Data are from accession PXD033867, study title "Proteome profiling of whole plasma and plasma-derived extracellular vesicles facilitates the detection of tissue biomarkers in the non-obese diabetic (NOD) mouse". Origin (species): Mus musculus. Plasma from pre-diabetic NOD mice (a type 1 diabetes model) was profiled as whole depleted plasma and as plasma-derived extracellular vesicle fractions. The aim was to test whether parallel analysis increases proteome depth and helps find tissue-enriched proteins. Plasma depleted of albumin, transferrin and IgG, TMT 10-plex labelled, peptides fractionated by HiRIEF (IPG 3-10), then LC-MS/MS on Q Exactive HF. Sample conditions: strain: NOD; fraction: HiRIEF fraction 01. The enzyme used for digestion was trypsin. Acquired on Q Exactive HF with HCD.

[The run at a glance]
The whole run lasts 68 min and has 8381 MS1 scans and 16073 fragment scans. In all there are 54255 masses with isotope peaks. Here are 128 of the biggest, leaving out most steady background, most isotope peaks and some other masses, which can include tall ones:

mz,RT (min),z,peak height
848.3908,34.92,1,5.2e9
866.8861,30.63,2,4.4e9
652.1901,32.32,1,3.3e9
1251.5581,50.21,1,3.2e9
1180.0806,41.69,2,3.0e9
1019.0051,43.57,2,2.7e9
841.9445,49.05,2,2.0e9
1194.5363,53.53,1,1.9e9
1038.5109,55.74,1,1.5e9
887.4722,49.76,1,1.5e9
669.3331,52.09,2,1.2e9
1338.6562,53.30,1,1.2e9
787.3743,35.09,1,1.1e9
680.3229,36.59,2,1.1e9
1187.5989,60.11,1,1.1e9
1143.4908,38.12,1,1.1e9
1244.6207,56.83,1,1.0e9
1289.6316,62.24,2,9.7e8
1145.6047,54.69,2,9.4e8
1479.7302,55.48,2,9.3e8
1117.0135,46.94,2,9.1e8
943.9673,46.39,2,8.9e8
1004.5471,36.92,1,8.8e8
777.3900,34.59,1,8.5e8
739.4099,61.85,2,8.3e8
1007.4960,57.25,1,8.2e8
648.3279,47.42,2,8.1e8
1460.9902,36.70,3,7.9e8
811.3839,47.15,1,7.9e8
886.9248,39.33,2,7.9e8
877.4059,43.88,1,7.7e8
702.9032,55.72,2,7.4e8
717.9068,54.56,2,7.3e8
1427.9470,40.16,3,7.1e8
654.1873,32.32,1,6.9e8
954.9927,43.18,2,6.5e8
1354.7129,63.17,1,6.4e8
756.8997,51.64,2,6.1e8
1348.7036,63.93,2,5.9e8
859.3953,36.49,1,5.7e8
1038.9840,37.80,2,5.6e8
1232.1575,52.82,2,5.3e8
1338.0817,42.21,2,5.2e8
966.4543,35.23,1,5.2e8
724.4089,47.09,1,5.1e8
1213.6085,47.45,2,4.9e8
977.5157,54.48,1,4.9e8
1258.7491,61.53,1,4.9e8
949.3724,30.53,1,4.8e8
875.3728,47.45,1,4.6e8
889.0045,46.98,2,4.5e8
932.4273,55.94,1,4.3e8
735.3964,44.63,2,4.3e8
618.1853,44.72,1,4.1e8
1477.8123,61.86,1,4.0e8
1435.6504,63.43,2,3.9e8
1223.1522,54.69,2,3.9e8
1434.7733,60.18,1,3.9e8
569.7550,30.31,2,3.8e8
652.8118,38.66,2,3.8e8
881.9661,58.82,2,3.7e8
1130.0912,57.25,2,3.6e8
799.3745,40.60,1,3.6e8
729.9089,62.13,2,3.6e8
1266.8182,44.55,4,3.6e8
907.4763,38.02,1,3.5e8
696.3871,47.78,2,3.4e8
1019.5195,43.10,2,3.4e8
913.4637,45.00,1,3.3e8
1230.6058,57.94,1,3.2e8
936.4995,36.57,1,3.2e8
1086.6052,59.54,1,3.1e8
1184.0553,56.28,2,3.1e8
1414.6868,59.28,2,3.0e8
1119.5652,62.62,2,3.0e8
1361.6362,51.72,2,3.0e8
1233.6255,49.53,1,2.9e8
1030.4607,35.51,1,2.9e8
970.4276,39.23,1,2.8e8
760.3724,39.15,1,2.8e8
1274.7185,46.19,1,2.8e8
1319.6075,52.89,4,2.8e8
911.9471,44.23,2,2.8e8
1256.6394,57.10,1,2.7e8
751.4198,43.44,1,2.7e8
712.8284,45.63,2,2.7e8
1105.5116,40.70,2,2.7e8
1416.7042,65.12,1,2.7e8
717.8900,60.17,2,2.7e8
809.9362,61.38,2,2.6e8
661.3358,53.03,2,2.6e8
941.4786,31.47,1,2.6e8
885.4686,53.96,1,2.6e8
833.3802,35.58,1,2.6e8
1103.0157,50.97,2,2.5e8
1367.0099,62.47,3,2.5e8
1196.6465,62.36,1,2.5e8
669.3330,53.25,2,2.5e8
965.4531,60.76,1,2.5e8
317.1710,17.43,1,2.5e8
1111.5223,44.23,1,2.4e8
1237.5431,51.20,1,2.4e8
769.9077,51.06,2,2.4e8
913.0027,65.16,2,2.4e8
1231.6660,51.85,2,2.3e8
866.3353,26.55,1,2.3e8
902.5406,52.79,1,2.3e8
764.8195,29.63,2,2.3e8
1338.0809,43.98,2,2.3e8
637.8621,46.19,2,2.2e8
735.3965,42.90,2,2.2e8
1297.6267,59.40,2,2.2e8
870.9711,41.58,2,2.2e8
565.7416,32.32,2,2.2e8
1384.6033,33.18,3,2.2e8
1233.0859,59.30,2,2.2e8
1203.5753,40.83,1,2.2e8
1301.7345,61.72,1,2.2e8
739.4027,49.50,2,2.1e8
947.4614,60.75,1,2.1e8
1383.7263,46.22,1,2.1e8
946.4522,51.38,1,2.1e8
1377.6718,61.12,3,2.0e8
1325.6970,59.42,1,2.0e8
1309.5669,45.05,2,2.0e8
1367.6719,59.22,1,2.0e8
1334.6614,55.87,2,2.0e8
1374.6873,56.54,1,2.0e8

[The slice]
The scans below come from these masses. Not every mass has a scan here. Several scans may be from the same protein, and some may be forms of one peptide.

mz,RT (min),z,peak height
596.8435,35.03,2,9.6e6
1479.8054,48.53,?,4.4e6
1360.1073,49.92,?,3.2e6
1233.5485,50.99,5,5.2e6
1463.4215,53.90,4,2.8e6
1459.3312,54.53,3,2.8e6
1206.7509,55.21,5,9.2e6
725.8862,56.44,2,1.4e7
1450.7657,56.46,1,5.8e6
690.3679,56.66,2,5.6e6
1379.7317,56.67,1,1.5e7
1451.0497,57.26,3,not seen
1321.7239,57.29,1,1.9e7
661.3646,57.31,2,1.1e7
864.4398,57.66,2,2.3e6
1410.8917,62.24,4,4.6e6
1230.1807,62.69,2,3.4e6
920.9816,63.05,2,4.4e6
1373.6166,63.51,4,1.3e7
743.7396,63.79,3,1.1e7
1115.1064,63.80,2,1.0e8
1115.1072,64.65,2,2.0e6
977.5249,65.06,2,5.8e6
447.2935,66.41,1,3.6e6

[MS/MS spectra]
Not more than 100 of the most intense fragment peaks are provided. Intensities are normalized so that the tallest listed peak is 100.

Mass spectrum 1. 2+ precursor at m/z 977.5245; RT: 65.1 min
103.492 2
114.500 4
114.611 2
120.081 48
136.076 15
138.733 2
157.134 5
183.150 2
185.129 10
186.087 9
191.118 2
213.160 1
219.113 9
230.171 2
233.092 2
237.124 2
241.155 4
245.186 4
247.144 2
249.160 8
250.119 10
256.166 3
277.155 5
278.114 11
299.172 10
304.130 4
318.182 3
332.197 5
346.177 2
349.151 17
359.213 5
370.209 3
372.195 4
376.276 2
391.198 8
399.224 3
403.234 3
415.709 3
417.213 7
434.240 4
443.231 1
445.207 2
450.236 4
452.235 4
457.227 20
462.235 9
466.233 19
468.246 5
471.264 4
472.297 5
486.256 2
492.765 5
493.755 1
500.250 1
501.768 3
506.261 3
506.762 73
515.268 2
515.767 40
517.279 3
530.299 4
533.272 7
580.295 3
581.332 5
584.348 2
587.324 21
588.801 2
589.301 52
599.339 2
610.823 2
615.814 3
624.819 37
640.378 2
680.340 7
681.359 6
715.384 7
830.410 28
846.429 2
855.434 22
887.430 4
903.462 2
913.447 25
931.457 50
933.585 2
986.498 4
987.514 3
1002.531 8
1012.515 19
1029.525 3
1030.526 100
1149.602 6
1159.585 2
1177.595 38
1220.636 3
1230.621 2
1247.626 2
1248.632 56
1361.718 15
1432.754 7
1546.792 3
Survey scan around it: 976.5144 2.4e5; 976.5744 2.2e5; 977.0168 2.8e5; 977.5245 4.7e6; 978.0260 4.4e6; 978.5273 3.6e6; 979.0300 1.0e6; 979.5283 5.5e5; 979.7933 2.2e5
Putative peptide: [+229.1629]-ELDQDTVFALANYIL
Est. probability: 99%
Protein: Alpha-1-antitrypsin 1-2 (Serpina1b, P22599)
Fragment assignments: {"120.081": "F immonium", "136.076": "Y immonium", "157.134": "internal-AL-28", "185.129": "internal-AL", "186.087": "internal-AN", "191.118": "internal-FA-28", "219.113": "internal-FA", "230.171": "tag ion", "245.186": "y2", "247.144": "internal-VF", "249.160": "internal-YI-28", "250.119": "internal-NY-28", "256.166": "internal-ALA", "277.155": "internal-YI", "278.114": "internal-NY", "299.172": "internal-LAN", "318.182": "internal-VFA", "332.197": "internal-FAL", "349.151": "internal-ANY", "359.213": "b1", "370.209": "internal-ALAN", "391.198": "internal-NYI", "403.234": "internal-FALA", "462.235": "internal-LANY", "472.297": "b2", "587.324": "b3", "715.384": "b4", "830.410": "b5", "903.462": "a6", "913.447": "b6-18", "931.457": "b6", "1002.531": "a7", "1012.515": "b7-18", "1030.526": "b7", "1149.602": "a8", "1159.585": "b8-18", "1177.595": "b8", "1220.636": "a9", "1230.621": "b9-18", "1248.632": "b9", "1361.718": "b10", "1432.754": "b11", "1546.792": "b12"}

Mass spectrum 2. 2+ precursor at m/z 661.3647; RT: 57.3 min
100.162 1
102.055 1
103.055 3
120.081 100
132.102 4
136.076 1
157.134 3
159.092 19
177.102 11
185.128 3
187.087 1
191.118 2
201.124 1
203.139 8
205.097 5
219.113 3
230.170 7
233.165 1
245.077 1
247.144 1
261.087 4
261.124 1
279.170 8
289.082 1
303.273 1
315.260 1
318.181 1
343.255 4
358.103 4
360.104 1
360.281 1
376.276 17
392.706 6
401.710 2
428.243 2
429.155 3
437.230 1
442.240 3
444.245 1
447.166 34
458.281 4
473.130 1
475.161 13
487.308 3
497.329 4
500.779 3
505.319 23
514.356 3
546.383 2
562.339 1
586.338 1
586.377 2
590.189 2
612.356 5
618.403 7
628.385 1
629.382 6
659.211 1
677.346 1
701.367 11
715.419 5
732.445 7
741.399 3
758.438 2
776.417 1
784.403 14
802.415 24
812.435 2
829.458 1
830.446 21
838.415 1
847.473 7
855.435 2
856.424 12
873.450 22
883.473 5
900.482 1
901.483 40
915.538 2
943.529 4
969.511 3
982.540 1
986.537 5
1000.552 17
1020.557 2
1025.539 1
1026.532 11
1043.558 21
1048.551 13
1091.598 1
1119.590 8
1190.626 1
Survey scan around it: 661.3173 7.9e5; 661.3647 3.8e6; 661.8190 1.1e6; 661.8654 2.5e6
Putative peptide: [+229.1629]-LDQDTVFALA
Est. probability: 99%
Protein: Alpha-1-antitrypsin 1-2 (Serpina1b, P22599) (or a close relative)
Fragment assignments: {"120.081": "F immonium", "185.128": "y2-18", "203.139": "y2", "230.170": "tag ion", "315.260": "a1", "318.181": "internal-VFA", "343.255": "b1", "458.281": "b2", "586.338": "b3", "701.367": "b4", "784.403": "b5-18", "802.415": "b5", "883.473": "b6-18", "901.483": "b6", "1020.557": "a7", "1048.551": "b7", "1091.598": "a8", "1119.590": "b8"}

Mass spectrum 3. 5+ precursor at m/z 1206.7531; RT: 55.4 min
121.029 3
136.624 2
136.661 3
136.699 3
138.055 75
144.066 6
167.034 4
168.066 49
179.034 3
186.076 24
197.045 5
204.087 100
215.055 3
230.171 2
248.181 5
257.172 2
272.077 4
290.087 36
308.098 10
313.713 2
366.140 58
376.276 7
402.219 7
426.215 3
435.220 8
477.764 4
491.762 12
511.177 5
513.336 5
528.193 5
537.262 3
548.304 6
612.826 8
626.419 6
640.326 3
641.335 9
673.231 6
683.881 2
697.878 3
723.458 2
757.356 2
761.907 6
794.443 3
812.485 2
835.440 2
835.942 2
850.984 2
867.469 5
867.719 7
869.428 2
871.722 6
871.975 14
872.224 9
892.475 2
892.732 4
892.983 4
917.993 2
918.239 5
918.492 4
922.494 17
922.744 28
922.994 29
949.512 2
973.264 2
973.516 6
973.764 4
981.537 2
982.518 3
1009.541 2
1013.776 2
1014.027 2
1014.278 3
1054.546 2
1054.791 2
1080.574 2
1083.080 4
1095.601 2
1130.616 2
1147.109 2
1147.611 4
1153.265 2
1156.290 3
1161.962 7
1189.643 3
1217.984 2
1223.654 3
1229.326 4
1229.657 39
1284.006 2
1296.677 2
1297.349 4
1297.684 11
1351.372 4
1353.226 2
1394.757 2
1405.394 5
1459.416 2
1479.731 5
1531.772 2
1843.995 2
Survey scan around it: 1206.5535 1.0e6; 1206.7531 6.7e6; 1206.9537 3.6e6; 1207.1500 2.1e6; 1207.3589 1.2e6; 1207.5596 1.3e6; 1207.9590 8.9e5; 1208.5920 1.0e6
Putative peptide: no reliable match

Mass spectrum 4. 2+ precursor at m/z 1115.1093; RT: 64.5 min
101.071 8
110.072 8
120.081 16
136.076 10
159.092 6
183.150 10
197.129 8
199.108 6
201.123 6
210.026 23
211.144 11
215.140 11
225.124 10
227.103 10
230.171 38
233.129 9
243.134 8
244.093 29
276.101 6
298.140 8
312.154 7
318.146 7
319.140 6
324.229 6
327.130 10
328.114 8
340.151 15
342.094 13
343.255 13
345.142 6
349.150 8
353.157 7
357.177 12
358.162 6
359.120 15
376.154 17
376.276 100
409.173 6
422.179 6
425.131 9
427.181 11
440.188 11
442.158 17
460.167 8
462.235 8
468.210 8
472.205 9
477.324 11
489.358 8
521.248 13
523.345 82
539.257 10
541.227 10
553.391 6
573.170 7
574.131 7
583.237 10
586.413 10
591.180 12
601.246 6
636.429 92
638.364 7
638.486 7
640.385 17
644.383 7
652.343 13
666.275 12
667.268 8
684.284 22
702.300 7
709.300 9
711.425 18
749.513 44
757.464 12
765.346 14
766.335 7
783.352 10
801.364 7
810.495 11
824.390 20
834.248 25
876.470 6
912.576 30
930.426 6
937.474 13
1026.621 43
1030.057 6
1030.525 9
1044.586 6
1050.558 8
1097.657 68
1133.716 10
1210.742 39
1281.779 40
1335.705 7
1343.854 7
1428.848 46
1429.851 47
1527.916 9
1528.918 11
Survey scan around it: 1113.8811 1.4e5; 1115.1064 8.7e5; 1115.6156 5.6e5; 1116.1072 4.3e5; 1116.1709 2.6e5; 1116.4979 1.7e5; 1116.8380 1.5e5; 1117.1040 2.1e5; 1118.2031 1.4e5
Putative peptide: ELDQDTVFALANYILFK[+229.1629]
Est. probability: 99%
Protein: Alpha-1-antitrypsin 1-2 (Serpina1b, P22599)
Fragment assignments: {"101.071": "Q immonium", "120.081": "F immonium", "136.076": "Y immonium", "201.123": "internal-TV", "215.140": "a2", "225.124": "b2-18", "230.171": "tag ion", "243.134": "b2", "244.093": "internal-DQ", "327.130": "internal-QDT-18", "340.151": "b3-18", "345.142": "internal-QDT", "349.150": "internal-ANY", "357.177": "internal-LDQ", "358.162": "b3", "359.120": "internal-DQD", "376.276": "y1", "460.167": "internal-DQDT", "462.235": "internal-LANY", "468.210": "b4-18", "472.205": "internal-LDQD", "523.345": "y2", "583.237": "b5-18", "601.246": "b5", "636.429": "y3", "684.284": "b6-18", "702.300": "b6", "749.513": "y4", "783.352": "b7-18", "801.364": "b7", "912.576": "y5", "930.426": "b8-18", "1026.621": "y6", "1097.657": "y7", "1210.742": "y8", "1281.779": "y9", "1428.848": "y10", "1429.851": "y10+i", "1527.916": "y11", "1528.918": "y11+i"}

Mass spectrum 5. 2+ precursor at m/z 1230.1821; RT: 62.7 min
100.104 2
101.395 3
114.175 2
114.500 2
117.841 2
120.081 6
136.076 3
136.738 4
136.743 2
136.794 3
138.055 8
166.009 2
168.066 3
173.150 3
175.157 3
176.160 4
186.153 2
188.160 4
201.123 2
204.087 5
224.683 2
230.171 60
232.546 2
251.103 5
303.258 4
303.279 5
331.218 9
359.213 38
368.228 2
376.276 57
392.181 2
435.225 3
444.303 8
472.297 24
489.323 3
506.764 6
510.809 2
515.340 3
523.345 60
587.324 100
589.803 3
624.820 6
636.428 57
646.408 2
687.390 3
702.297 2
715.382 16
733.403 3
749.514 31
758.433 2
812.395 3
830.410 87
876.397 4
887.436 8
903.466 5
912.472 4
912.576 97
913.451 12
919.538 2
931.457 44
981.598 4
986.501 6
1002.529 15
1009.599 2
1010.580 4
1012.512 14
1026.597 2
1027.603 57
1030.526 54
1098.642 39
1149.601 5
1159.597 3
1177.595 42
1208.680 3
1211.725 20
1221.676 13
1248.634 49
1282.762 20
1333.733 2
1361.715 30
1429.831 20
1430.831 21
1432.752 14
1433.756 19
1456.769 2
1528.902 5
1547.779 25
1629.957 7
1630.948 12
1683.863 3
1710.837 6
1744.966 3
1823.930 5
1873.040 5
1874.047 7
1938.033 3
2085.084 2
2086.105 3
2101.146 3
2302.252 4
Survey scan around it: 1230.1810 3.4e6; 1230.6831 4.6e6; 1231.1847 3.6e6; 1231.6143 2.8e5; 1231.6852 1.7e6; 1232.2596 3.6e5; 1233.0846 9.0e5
Against scan 4, this peptide measures about 230.15 Da heavier. Recurring here: that scan's y1, y2, y3, y4 and y5.
Putative peptide: [+229.1629]-ELDQDTVFALAN[+0.9840]YILFK[+229.1629]
Est. probability: 99%
Protein: Alpha-1-antitrypsin 1-2 (Serpina1b, P22599)
Fragment assignments: {"120.081": "F immonium", "136.076": "Y immonium", "201.123": "internal-TV", "230.171": "tag ion", "331.218": "a1", "359.213": "b1", "376.276": "y1", "392.181": "internal-N[+0.9840]YI", "444.303": "a2", "472.297": "b2", "523.345": "y2", "587.324": "b3", "636.428": "y3", "687.390": "a4", "715.382": "b4", "749.514": "y4", "812.395": "b5-18", "830.410": "b5", "903.466": "a6", "912.576": "y5", "913.451": "b6-18", "931.457": "b6", "1002.529": "a7", "1010.580": "y6-17", "1012.512": "b7-18", "1027.603": "y6", "1030.526": "b7", "1098.642": "y7", "1149.601": "a8", "1177.595": "b8", "1211.725": "y8", "1248.634": "b9", "1282.762": "y9", "1361.715": "b10", "1429.831": "y10", "1430.831": "y10+i", "1432.752": "b11", "1433.756": "b11+i", "1528.902": "y11", "1547.779": "b12", "1629.957": "y12", "1630.948": "y12+i", "1710.837": "b13", "1744.966": "y13", "1823.930": "b14", "1873.040": "y14", "1874.047": "y14+i", "2101.146": "y16"}

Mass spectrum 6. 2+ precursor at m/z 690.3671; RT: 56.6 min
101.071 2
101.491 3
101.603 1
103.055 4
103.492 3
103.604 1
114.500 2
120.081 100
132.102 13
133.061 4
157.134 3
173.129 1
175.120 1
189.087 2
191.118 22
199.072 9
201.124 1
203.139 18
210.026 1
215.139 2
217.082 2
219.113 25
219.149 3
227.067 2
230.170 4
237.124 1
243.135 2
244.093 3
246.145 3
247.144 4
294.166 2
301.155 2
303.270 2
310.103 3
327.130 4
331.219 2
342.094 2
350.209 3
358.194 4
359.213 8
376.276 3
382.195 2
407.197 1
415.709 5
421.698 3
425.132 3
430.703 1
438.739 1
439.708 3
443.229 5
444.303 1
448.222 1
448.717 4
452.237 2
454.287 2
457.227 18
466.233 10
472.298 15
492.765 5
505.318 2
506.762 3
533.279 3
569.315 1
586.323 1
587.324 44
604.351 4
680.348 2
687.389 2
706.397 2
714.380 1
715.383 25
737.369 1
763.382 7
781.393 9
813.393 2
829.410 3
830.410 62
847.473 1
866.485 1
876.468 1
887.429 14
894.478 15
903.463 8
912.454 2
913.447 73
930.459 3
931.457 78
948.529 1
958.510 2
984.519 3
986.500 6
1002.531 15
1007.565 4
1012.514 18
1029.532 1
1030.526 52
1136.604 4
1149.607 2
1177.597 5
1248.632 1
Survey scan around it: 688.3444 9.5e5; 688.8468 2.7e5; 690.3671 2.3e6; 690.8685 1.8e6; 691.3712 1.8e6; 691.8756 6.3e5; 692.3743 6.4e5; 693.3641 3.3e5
Relative to scan 1, this peptide measures about 574.31 Da lighter. The peaks in common include that scan's b2, b3, b4, b5, b6, b7, b8 and b9.
Putative peptide: [+229.1629]-ELDQDTVFAL
Est. probability: 99%
Protein: Alpha-1-antitrypsin 1-2 (Serpina1b, P22599)
Fragment assignments: {"101.071": "Q immonium", "120.081": "F immonium", "132.102": "y1", "173.129": "internal-TV-28", "189.087": "internal-DT-28", "191.118": "internal-FA-28", "199.072": "internal-DT-18", "201.124": "internal-TV", "203.139": "y2", "217.082": "internal-DT", "219.113": "internal-FA", "219.149": "internal-VF-28", "230.170": "tag ion", "244.093": "internal-DQ", "247.144": "internal-VF", "331.219": "a1", "350.209": "y3", "359.213": "b1", "444.303": "a2", "454.287": "b2-18", "472.298": "b2", "569.315": "b3-18", "587.324": "b3", "687.389": "a4", "715.383": "b4", "830.410": "b5", "903.463": "a6", "913.447": "b6-18", "931.457": "b6", "1002.531": "a7", "1012.514": "b7-18", "1030.526": "b7", "1149.607": "a8", "1177.597": "b8", "1248.632": "b9"}

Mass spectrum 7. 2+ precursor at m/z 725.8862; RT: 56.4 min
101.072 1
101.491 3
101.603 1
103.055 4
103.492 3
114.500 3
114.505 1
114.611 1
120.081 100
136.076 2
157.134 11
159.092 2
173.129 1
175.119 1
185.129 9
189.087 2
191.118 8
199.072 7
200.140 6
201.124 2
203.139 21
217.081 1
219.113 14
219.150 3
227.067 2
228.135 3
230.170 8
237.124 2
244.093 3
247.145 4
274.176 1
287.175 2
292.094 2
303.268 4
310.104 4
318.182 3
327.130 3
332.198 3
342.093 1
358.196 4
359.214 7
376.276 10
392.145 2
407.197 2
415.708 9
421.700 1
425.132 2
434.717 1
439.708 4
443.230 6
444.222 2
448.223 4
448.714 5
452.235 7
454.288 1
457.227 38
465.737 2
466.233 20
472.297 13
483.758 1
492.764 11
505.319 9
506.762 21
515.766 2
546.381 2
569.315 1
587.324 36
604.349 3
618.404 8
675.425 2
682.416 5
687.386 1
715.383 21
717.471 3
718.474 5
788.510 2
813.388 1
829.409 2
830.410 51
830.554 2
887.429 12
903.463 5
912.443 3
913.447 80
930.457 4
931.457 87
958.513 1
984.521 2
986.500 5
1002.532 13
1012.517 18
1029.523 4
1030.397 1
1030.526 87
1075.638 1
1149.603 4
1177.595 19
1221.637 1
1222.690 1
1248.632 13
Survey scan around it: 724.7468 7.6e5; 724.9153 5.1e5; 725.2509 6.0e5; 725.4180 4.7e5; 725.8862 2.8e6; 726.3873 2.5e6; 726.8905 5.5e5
Compared with scan 6, the neutral mass is about 71.04 Da heavier. Recurring here: scan 6's b2, b3, b4, b5, b6, b7, b8 and b9. Moved by the same mass: that scan's y1 to 203.139 (y2 here), y2 to 274.176 (y3 here).
Putative peptide: [+229.1629]-ELDQDTVFALA
Est. probability: 99%
Protein: Alpha-1-antitrypsin 1-2 (Serpina1b, P22599)
Fragment assignments: {"101.072": "Q immonium", "120.081": "F immonium", "173.129": "internal-TV-28", "185.129": "y2-18", "189.087": "internal-DT-28", "191.118": "internal-FA-28", "199.072": "internal-DT-18", "201.124": "internal-TV", "203.139": "y2", "217.081": "internal-DT", "219.113": "internal-FA", "219.150": "internal-VF-28", "230.170": "tag ion", "244.093": "internal-DQ", "247.145": "internal-VF", "274.176": "y3", "318.182": "internal-VFA", "332.198": "internal-FAL", "359.214": "b1", "454.288": "b2-18", "472.297": "b2", "569.315": "b3-18", "587.324": "b3", "687.386": "a4", "715.383": "b4", "813.388": "b5-17", "830.410": "b5", "903.463": "a6", "913.447": "b6-18", "931.457": "b6", "1002.532": "a7", "1012.517": "b7-18", "1030.526": "b7", "1149.603": "a8", "1177.595": "b8", "1248.632": "b9"}

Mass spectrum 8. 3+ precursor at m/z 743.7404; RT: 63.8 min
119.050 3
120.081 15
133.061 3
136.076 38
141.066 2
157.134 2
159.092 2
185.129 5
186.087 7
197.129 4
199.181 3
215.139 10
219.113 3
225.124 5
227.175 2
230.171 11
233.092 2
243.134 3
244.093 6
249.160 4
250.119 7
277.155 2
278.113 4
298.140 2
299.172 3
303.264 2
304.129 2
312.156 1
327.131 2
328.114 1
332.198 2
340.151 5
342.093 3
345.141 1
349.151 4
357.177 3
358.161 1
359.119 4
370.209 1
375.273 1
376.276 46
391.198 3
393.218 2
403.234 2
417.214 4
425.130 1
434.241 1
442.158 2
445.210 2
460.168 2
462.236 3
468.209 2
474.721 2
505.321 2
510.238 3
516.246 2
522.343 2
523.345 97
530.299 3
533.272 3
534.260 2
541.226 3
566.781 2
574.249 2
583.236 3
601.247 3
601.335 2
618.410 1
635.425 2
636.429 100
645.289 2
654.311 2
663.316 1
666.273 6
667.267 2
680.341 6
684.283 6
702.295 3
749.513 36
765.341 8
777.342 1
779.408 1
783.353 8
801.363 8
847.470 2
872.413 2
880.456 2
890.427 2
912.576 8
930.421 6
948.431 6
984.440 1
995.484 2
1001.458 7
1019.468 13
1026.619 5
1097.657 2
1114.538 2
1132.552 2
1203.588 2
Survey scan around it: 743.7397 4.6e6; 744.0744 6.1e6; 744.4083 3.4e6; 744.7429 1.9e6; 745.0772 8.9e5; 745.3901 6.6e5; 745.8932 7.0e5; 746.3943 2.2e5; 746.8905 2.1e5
The same neutral mass as scan 4, in a different charge state. The peaks in common include scan 4's b7, y1, y2, y3, y4, y5, y6 and y7.
Putative peptide: ELDQDTVFALANYILFK[+229.1629]
Est. probability: 99%
Protein: Alpha-1-antitrypsin 1-2 (Serpina1b, P22599)
Fragment assignments: {"120.081": "F immonium", "136.076": "Y immonium", "157.134": "internal-AL-28", "185.129": "internal-AL", "186.087": "internal-AN", "199.181": "internal-IL-28", "215.139": "a2", "219.113": "internal-FA", "225.124": "b2-18", "227.175": "internal-IL", "230.171": "tag ion", "243.134": "b2", "244.093": "internal-DQ", "249.160": "internal-YI-28", "250.119": "internal-NY-28", "277.155": "internal-YI", "278.113": "internal-NY", "299.172": "internal-LAN", "327.131": "internal-QDT-18", "332.198": "internal-FAL", "340.151": "b3-18", "345.141": "internal-QDT", "349.151": "internal-ANY", "357.177": "internal-LDQ", "358.161": "b3", "359.119": "internal-DQD", "370.209": "internal-ALAN", "376.276": "y1", "391.198": "internal-NYI", "403.234": "internal-FALA", "460.168": "internal-DQDT", "462.236": "internal-LANY", "468.209": "b4-18", "523.345": "y2", "583.236": "b5-18", "601.247": "b5", "636.429": "y3", "684.283": "b6-18", "702.295": "b6", "749.513": "y4", "783.353": "b7-18", "801.363": "b7", "912.576": "y5", "930.421": "b8-18", "948.431": "b8", "1001.458": "b9-18", "1019.468": "b9", "1026.619": "y6", "1097.657": "y7", "1114.538": "b10-18", "1132.552": "b10", "1203.588": "b11"}

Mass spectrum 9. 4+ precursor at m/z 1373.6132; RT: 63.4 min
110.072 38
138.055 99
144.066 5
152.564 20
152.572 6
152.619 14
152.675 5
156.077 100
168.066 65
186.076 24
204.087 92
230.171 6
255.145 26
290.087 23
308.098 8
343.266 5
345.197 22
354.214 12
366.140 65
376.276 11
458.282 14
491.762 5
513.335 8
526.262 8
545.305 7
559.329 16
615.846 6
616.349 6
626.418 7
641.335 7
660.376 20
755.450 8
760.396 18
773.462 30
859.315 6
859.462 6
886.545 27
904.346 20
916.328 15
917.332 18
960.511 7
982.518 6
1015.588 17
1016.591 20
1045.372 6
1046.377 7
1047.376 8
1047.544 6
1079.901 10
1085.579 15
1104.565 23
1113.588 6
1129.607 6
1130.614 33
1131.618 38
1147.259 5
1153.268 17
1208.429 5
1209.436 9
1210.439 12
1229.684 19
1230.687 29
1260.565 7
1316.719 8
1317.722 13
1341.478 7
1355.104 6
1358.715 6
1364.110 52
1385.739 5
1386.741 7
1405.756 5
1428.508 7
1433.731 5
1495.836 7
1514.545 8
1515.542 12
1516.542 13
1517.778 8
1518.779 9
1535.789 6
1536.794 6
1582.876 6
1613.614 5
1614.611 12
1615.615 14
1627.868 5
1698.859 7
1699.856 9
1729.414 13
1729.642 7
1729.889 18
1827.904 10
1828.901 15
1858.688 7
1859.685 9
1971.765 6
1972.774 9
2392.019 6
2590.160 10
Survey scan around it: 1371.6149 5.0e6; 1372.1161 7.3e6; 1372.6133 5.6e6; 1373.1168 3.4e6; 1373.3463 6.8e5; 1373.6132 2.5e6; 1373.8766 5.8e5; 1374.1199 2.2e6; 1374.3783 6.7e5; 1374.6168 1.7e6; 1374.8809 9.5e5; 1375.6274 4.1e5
Putative peptide: [+229.1629]-GDTHTQILEGLQFN[+2236.7623]LTQTSEADIHK[+229.1629]
Est. probability: 90%
Protein: Alpha-1-antitrypsin 1-2 (Serpina1b, P22599) (or a close relative)
Fragment assignments: {"110.072": "H immonium", "138.055": "oxonium HexNAc fragment", "144.066": "oxonium HexNAc fragment", "168.066": "oxonium HexNAc-2H2O", "186.076": "oxonium HexNAc-H2O", "204.087": "oxonium HexNAc", "230.171": "tag ion", "290.087": "oxonium NeuGc-H2O", "308.098": "oxonium NeuGc", "366.140": "oxonium HexHexNAc", "376.276": "y1", "491.762": "b7^2", "513.335": "y2", "626.418": "y3", "641.335": "b10^2", "982.518": "b7", "1085.579": "Y0^3", "1129.607": "y8", "1153.268": "Y1^3", "1358.715": "y10", "1627.868": "Y0^2"}

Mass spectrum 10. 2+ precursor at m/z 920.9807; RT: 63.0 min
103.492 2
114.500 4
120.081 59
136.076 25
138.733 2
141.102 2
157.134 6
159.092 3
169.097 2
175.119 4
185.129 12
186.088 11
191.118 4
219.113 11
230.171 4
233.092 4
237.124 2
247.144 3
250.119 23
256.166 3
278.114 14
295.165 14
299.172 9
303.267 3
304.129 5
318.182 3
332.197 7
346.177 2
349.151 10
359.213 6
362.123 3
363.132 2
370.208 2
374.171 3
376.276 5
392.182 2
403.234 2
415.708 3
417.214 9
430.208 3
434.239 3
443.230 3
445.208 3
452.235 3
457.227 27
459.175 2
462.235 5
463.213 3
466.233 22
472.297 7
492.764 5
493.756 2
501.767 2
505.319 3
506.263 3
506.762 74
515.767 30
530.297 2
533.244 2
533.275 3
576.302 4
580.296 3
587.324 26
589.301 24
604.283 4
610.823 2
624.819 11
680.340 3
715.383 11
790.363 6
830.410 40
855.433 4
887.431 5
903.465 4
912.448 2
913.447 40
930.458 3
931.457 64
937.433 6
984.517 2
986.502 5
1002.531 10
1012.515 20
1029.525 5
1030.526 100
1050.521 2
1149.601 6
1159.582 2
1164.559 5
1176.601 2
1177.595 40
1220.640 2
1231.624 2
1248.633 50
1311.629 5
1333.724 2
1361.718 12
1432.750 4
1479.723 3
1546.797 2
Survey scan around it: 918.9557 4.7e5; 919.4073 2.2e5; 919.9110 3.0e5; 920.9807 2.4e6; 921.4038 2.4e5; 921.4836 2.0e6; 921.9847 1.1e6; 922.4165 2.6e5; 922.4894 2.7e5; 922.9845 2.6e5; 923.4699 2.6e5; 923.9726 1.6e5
Relative to scan 1, the neutral mass is about 113.09 Da lighter. Recurring here: scan 1's b5, b6, b7, b8, b9, b10, b11 and b12.
Putative peptide: [+229.1629]-ELDQDTVFALANYI
Est. probability: 99%
Protein: Alpha-1-antitrypsin 1-2 (Serpina1b, P22599)
Fragment assignments: {"120.081": "F immonium", "136.076": "Y immonium", "157.134": "internal-AL-28", "185.129": "internal-AL", "186.088": "internal-AN", "191.118": "internal-FA-28", "219.113": "internal-FA", "230.171": "tag ion", "247.144": "internal-VF", "250.119": "internal-NY-28", "256.166": "internal-ALA", "278.114": "internal-NY", "295.165": "y2", "299.172": "internal-LAN", "318.182": "internal-VFA", "332.197": "internal-FAL", "349.151": "internal-ANY", "359.213": "b1", "370.208": "internal-ALAN", "392.182": "y3-17", "403.234": "internal-FALA", "462.235": "y4-18", "472.297": "b2", "576.302": "y5-17", "587.324": "b3", "715.383": "b4", "830.410": "b5", "903.465": "a6", "913.447": "b6-18", "931.457": "b6", "1002.531": "a7", "1012.515": "b7-18", "1030.526": "b7", "1149.601": "a8", "1159.582": "b8-18", "1177.595": "b8", "1220.640": "a9", "1248.633": "b9", "1333.724": "a10", "1361.718": "b10", "1432.750": "b11", "1546.797": "b12"}

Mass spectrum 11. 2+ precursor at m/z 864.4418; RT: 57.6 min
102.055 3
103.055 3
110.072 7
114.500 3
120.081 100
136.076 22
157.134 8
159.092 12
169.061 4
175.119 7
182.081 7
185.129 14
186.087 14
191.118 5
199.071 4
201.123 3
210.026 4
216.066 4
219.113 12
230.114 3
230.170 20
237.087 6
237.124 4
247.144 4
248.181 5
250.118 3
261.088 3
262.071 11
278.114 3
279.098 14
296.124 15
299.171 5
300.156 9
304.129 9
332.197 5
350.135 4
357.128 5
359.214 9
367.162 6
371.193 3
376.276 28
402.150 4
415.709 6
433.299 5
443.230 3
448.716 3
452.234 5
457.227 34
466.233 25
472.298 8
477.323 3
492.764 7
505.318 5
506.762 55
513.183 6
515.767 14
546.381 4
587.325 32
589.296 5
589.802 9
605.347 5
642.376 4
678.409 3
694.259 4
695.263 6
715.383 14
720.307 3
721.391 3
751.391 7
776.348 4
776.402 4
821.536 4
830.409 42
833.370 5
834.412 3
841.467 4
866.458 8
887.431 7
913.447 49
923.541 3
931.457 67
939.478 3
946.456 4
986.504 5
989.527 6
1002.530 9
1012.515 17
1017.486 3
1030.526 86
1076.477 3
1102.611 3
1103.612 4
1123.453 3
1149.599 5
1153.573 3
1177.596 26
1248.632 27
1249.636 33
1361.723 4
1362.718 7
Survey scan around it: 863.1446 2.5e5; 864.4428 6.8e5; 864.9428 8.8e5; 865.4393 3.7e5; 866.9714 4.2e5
Relative to scan 10, this peptide measures about 113.08 Da lighter. Shared peaks include scan 10's b3, b4, b5, b6, b7, b8, b9 and b10. Shifted by that mass: that scan's y2 to 182.081 (y1 here).
Putative peptide: [+229.1629]-ELDQDTVFALANY
Est. probability: 99%
Protein: Alpha-1-antitrypsin 1-2 (Serpina1b, P22599)
Fragment assignments: {"102.055": "E immonium", "120.081": "F immonium", "136.076": "Y immonium", "157.134": "internal-AL-28", "182.081": "y1", "185.129": "internal-AL", "186.087": "internal-AN", "191.118": "internal-FA-28", "201.123": "internal-TV", "219.113": "internal-FA", "230.170": "tag ion", "247.144": "internal-VF", "278.114": "y2-18", "279.098": "y2-17", "296.124": "y2", "299.171": "internal-LAN", "332.197": "internal-FAL", "350.135": "y3-17", "359.214": "b1", "367.162": "y3", "472.298": "b2", "587.325": "b3", "715.383": "b4", "830.409": "b5", "913.447": "b6-18", "931.457": "b6", "1002.530": "a7", "1012.515": "b7-18", "1030.526": "b7", "1149.599": "a8", "1177.596": "b8", "1248.632": "b9", "1249.636": "b9+i", "1361.723": "b10", "1362.718": "b10+i"}

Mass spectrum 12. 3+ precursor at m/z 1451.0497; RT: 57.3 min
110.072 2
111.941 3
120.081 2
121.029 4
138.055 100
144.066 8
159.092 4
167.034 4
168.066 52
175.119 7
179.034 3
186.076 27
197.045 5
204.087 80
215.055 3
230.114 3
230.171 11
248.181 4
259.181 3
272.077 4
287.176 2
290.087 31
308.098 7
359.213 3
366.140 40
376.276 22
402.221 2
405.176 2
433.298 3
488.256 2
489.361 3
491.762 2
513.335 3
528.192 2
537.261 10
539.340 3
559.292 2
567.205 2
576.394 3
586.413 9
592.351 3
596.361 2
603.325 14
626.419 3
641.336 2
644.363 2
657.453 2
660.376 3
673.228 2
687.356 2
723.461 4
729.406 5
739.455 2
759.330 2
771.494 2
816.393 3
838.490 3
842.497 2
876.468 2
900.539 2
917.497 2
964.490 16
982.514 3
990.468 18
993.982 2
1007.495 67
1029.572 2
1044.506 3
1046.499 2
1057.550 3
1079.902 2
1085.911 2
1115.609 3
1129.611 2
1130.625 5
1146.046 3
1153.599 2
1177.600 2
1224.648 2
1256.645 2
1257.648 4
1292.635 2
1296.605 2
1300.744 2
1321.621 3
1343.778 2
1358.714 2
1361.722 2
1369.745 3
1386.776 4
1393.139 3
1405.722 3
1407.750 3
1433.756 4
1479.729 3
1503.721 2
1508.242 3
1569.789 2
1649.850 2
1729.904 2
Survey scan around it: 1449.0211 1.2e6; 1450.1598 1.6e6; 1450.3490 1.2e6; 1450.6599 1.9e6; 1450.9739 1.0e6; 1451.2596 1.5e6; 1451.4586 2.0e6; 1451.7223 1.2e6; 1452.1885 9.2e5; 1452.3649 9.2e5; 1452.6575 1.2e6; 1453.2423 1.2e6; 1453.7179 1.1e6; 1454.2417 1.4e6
Putative peptide: unassigned

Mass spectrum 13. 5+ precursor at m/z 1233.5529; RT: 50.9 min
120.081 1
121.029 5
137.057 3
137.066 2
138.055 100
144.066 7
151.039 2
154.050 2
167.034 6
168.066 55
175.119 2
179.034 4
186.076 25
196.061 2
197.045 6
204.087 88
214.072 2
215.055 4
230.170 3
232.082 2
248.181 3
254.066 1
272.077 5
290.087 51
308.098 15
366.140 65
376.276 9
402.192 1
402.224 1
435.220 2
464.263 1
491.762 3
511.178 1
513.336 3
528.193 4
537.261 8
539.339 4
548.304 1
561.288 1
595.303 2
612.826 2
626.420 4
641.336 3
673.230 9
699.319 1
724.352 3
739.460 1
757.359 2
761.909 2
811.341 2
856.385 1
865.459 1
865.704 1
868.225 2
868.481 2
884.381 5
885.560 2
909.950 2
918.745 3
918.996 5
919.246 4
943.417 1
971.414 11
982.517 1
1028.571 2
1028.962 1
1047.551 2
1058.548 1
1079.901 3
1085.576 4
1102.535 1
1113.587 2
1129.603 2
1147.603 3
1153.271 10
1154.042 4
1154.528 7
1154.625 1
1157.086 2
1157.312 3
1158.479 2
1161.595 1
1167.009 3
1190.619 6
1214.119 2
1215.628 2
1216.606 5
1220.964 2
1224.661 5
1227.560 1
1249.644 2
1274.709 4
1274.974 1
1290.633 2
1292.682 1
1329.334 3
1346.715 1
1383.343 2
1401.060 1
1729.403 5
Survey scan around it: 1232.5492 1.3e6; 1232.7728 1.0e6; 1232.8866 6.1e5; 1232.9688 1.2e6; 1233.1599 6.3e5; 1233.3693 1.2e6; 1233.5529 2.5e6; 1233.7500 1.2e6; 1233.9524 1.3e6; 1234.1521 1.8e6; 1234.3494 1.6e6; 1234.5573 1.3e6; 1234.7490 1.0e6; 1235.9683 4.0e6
Putative peptide: [+229.1629]-GDTHTQILEGLQFNLTQTSEADIHK[+229.1629] plus an N-glycan near 2909 Da; its composition is open
Est. probability: 90%
Protein: Alpha-1-antitrypsin 1-2 (Serpina1b, P22599) (or a close relative)
Fragment assignments: {"120.081": "F immonium", "138.055": "oxonium HexNAc fragment", "144.066": "oxonium HexNAc fragment", "168.066": "oxonium HexNAc-2H2O", "186.076": "oxonium HexNAc-H2O", "204.087": "oxonium HexNAc", "230.170": "tag ion", "290.087": "oxonium NeuGc-H2O", "308.098": "oxonium NeuGc", "366.140": "oxonium HexHexNAc", "376.276": "y1", "435.220": "b6^2", "491.762": "b7^2", "513.336": "y2", "528.193": "oxonium Hex2HexNAc", "548.304": "b8^2", "612.826": "b9^2", "626.420": "y3", "641.336": "b10^2", "761.909": "b12^2", "982.517": "b7", "1085.576": "Y0^3", "1129.603": "y8", "1153.271": "Y1^3", "1220.964": "Y2^3", "1274.974": "Y3^3", "1729.403": "Y1^2"}

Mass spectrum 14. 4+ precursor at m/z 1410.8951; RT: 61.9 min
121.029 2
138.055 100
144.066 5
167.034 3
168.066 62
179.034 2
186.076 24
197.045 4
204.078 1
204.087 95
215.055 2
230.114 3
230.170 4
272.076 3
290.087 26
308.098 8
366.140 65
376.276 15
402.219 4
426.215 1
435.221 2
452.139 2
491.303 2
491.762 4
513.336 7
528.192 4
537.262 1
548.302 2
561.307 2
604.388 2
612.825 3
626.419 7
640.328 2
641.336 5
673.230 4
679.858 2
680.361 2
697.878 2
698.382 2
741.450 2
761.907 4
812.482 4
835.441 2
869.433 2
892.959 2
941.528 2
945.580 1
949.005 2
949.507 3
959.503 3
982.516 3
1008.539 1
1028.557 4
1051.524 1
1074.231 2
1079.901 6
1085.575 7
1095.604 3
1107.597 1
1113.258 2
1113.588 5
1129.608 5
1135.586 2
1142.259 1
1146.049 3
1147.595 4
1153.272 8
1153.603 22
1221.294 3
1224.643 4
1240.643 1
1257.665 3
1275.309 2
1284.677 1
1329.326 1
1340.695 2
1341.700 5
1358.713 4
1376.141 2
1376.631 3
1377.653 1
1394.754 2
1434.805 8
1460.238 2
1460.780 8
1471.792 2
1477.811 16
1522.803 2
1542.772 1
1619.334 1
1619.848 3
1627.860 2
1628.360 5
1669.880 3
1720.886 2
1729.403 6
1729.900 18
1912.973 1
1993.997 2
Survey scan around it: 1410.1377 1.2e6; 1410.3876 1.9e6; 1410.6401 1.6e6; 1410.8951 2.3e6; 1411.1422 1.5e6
Putative peptide: [+229.1629]-GDTHTQILEGLQFNLTQTSEADIHK[+229.1629] plus an N-glycan near 2385 Da; its composition is open, taking the precursor as the M+1 isotope peak
Est. probability: 90%
Protein: Alpha-1-antitrypsin 1-2 (Serpina1b, P22599) (or a close relative)
Fragment assignments: {"138.055": "oxonium HexNAc fragment", "144.066": "oxonium HexNAc fragment", "168.066": "oxonium HexNAc-2H2O", "186.076": "oxonium HexNAc-H2O", "204.087": "oxonium HexNAc", "230.114": "internal-TQ", "230.170": "tag ion", "366.140": "oxonium HexHexNAc", "376.276": "y1", "402.219": "b2", "426.215": "b6-18^2", "435.221": "b6^2", "491.762": "b7^2", "513.336": "y2", "528.192": "oxonium Hex2HexNAc", "548.302": "b8^2", "612.825": "b9^2", "626.419": "y3", "640.328": "b4", "641.336": "b10^2", "679.858": "y10^2", "680.361": "y10^2+i", "697.878": "b11^2", "698.382": "b11^2+i", "741.450": "y4", "761.907": "b12^2", "812.482": "y5", "835.441": "b13^2", "869.433": "b6", "941.528": "y6", "949.005": "b15^2", "949.507": "b15^2+i", "982.516": "b7", "1028.557": "y7", "1085.575": "Y0^3", "1095.604": "b8", "1129.608": "y8", "1153.272": "Y1^3", "1153.603": "Y1^3+i", "1224.643": "b9", "1240.643": "y9-17", "1257.665": "y9", "1340.695": "y10-18", "1358.713": "y10", "1394.754": "b11", "1471.792": "y11", "1522.803": "b12", "1627.860": "Y0^2", "1628.360": "Y0^2+i", "1669.880": "b13", "1729.403": "Y1^2", "1729.900": "Y1^2+i"}

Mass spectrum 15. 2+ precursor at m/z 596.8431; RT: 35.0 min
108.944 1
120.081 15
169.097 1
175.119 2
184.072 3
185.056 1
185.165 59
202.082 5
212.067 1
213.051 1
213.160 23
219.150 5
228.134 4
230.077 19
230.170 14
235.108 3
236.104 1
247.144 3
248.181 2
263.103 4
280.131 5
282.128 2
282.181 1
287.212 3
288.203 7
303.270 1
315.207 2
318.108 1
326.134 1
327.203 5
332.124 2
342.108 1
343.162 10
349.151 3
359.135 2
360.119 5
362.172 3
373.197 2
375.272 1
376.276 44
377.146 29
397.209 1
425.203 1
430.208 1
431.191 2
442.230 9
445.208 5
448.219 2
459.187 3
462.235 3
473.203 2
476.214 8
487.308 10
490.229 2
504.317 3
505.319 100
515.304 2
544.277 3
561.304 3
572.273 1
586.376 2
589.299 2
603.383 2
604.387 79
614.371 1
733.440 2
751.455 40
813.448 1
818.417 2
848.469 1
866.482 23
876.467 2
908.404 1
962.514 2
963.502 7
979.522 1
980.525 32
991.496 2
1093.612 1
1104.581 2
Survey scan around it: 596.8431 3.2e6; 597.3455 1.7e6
Putative peptide: VINDFVEK[+229.1629]
Est. probability: 99%
Protein: Alpha-1-antitrypsin 1-2 (Serpina1b, P22599) (or a close relative)
Fragment assignments: {"120.081": "F immonium", "185.165": "a2", "202.082": "internal-ND-28", "213.160": "b2", "219.150": "internal-FV-28", "228.134": "internal-IN", "230.077": "internal-ND", "230.170": "tag ion", "235.108": "internal-DF-28", "247.144": "internal-FV", "263.103": "internal-DF", "327.203": "b3", "343.162": "internal-IND", "362.172": "internal-DFV", "376.276": "y1", "377.146": "internal-NDF", "425.203": "b4-17", "442.230": "b4", "476.214": "internal-NDFV", "487.308": "y2-18", "490.229": "internal-INDF", "505.319": "y2", "561.304": "a5", "572.273": "b5-17", "586.376": "y3-18", "589.299": "b5", "604.387": "y3", "733.440": "y4-18", "751.455": "y4", "848.469": "y5-18", "866.482": "y5", "962.514": "y6-18", "963.502": "y6-17", "980.525": "y6", "1093.612": "y7"}

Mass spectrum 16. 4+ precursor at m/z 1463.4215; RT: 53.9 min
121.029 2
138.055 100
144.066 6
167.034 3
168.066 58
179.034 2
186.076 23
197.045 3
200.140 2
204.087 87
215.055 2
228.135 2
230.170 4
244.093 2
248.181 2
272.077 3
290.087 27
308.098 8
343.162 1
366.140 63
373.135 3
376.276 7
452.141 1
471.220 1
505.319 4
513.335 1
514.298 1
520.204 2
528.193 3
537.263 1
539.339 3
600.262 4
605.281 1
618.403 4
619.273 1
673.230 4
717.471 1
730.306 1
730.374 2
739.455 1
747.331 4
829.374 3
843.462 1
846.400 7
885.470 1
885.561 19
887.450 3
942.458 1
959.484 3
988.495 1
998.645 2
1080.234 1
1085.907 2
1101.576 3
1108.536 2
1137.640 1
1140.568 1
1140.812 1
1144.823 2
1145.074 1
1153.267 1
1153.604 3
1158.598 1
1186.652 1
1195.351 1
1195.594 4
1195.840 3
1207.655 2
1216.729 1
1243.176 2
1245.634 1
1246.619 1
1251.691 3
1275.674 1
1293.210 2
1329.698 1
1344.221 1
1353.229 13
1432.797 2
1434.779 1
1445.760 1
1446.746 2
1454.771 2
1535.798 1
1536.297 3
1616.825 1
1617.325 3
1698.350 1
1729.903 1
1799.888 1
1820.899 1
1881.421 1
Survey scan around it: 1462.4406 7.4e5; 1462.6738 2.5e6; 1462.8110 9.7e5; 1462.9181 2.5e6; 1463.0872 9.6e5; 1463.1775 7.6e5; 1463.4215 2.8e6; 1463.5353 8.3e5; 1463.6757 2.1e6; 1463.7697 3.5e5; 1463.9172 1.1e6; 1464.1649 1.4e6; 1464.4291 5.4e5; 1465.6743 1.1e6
Putative peptide: unknown

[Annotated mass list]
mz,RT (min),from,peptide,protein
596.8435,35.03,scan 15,VINDFVEK[+229.1629],Serpina1b (or a close relative)
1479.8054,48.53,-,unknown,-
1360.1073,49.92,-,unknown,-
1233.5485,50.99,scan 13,"[+229.1629]-GDTHTQILEGLQFNLTQTSEADIHK[+229.1629] with an N-glycan of about 2909 Da, composition not settled",Serpina1b (or a close relative)
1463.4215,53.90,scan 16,unknown,-
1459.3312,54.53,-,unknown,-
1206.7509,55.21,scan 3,unknown,-
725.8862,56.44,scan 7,[+229.1629]-ELDQDTVFALA,Serpina1b
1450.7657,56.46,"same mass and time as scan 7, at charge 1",[+229.1629]-ELDQDTVFALA,Serpina1b
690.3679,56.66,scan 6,[+229.1629]-ELDQDTVFAL,Serpina1b
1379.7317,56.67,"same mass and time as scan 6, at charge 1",[+229.1629]-ELDQDTVFAL,Serpina1b
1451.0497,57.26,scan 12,unknown,-
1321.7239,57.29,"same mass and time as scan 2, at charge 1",[+229.1629]-LDQDTVFALA,Serpina1b (or a close relative)
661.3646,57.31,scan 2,[+229.1629]-LDQDTVFALA,Serpina1b (or a close relative)
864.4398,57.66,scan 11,[+229.1629]-ELDQDTVFALANY,Serpina1b
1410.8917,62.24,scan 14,"[+229.1629]-GDTHTQILEGLQFNLTQTSEADIHK[+229.1629], glycosylated (about 2385 Da of glycan, composition uncertain), taking the precursor as the M+1 isotope peak",Serpina1b (or a close relative)
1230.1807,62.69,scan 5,[+229.1629]-ELDQDTVFALAN[+0.9840]YILFK[+229.1629],Serpina1b
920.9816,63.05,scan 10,[+229.1629]-ELDQDTVFALANYI,Serpina1b
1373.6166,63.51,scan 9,[+229.1629]-GDTHTQILEGLQFN[+2236.7623]LTQTSEADIHK[+229.1629],Serpina1b (or a close relative)
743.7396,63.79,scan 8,ELDQDTVFALANYILFK[+229.1629],Serpina1b
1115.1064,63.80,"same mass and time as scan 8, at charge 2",ELDQDTVFALANYILFK[+229.1629],Serpina1b
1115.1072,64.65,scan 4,ELDQDTVFALANYILFK[+229.1629],Serpina1b
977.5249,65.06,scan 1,[+229.1629]-ELDQDTVFALANYIL,Serpina1b
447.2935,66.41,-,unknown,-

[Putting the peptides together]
- Scans 1, 2, 4, 5, 6, 7, 8, 9, 10, 11, 13, 14 and 15: 9 peptides of Alpha-1-antitrypsin 1-2 (Serpina1b, P22599). These scans cover residues 88-112, 174-181 and 193-209 of its 413 residues. 3 of the peptides could also come from a close relative.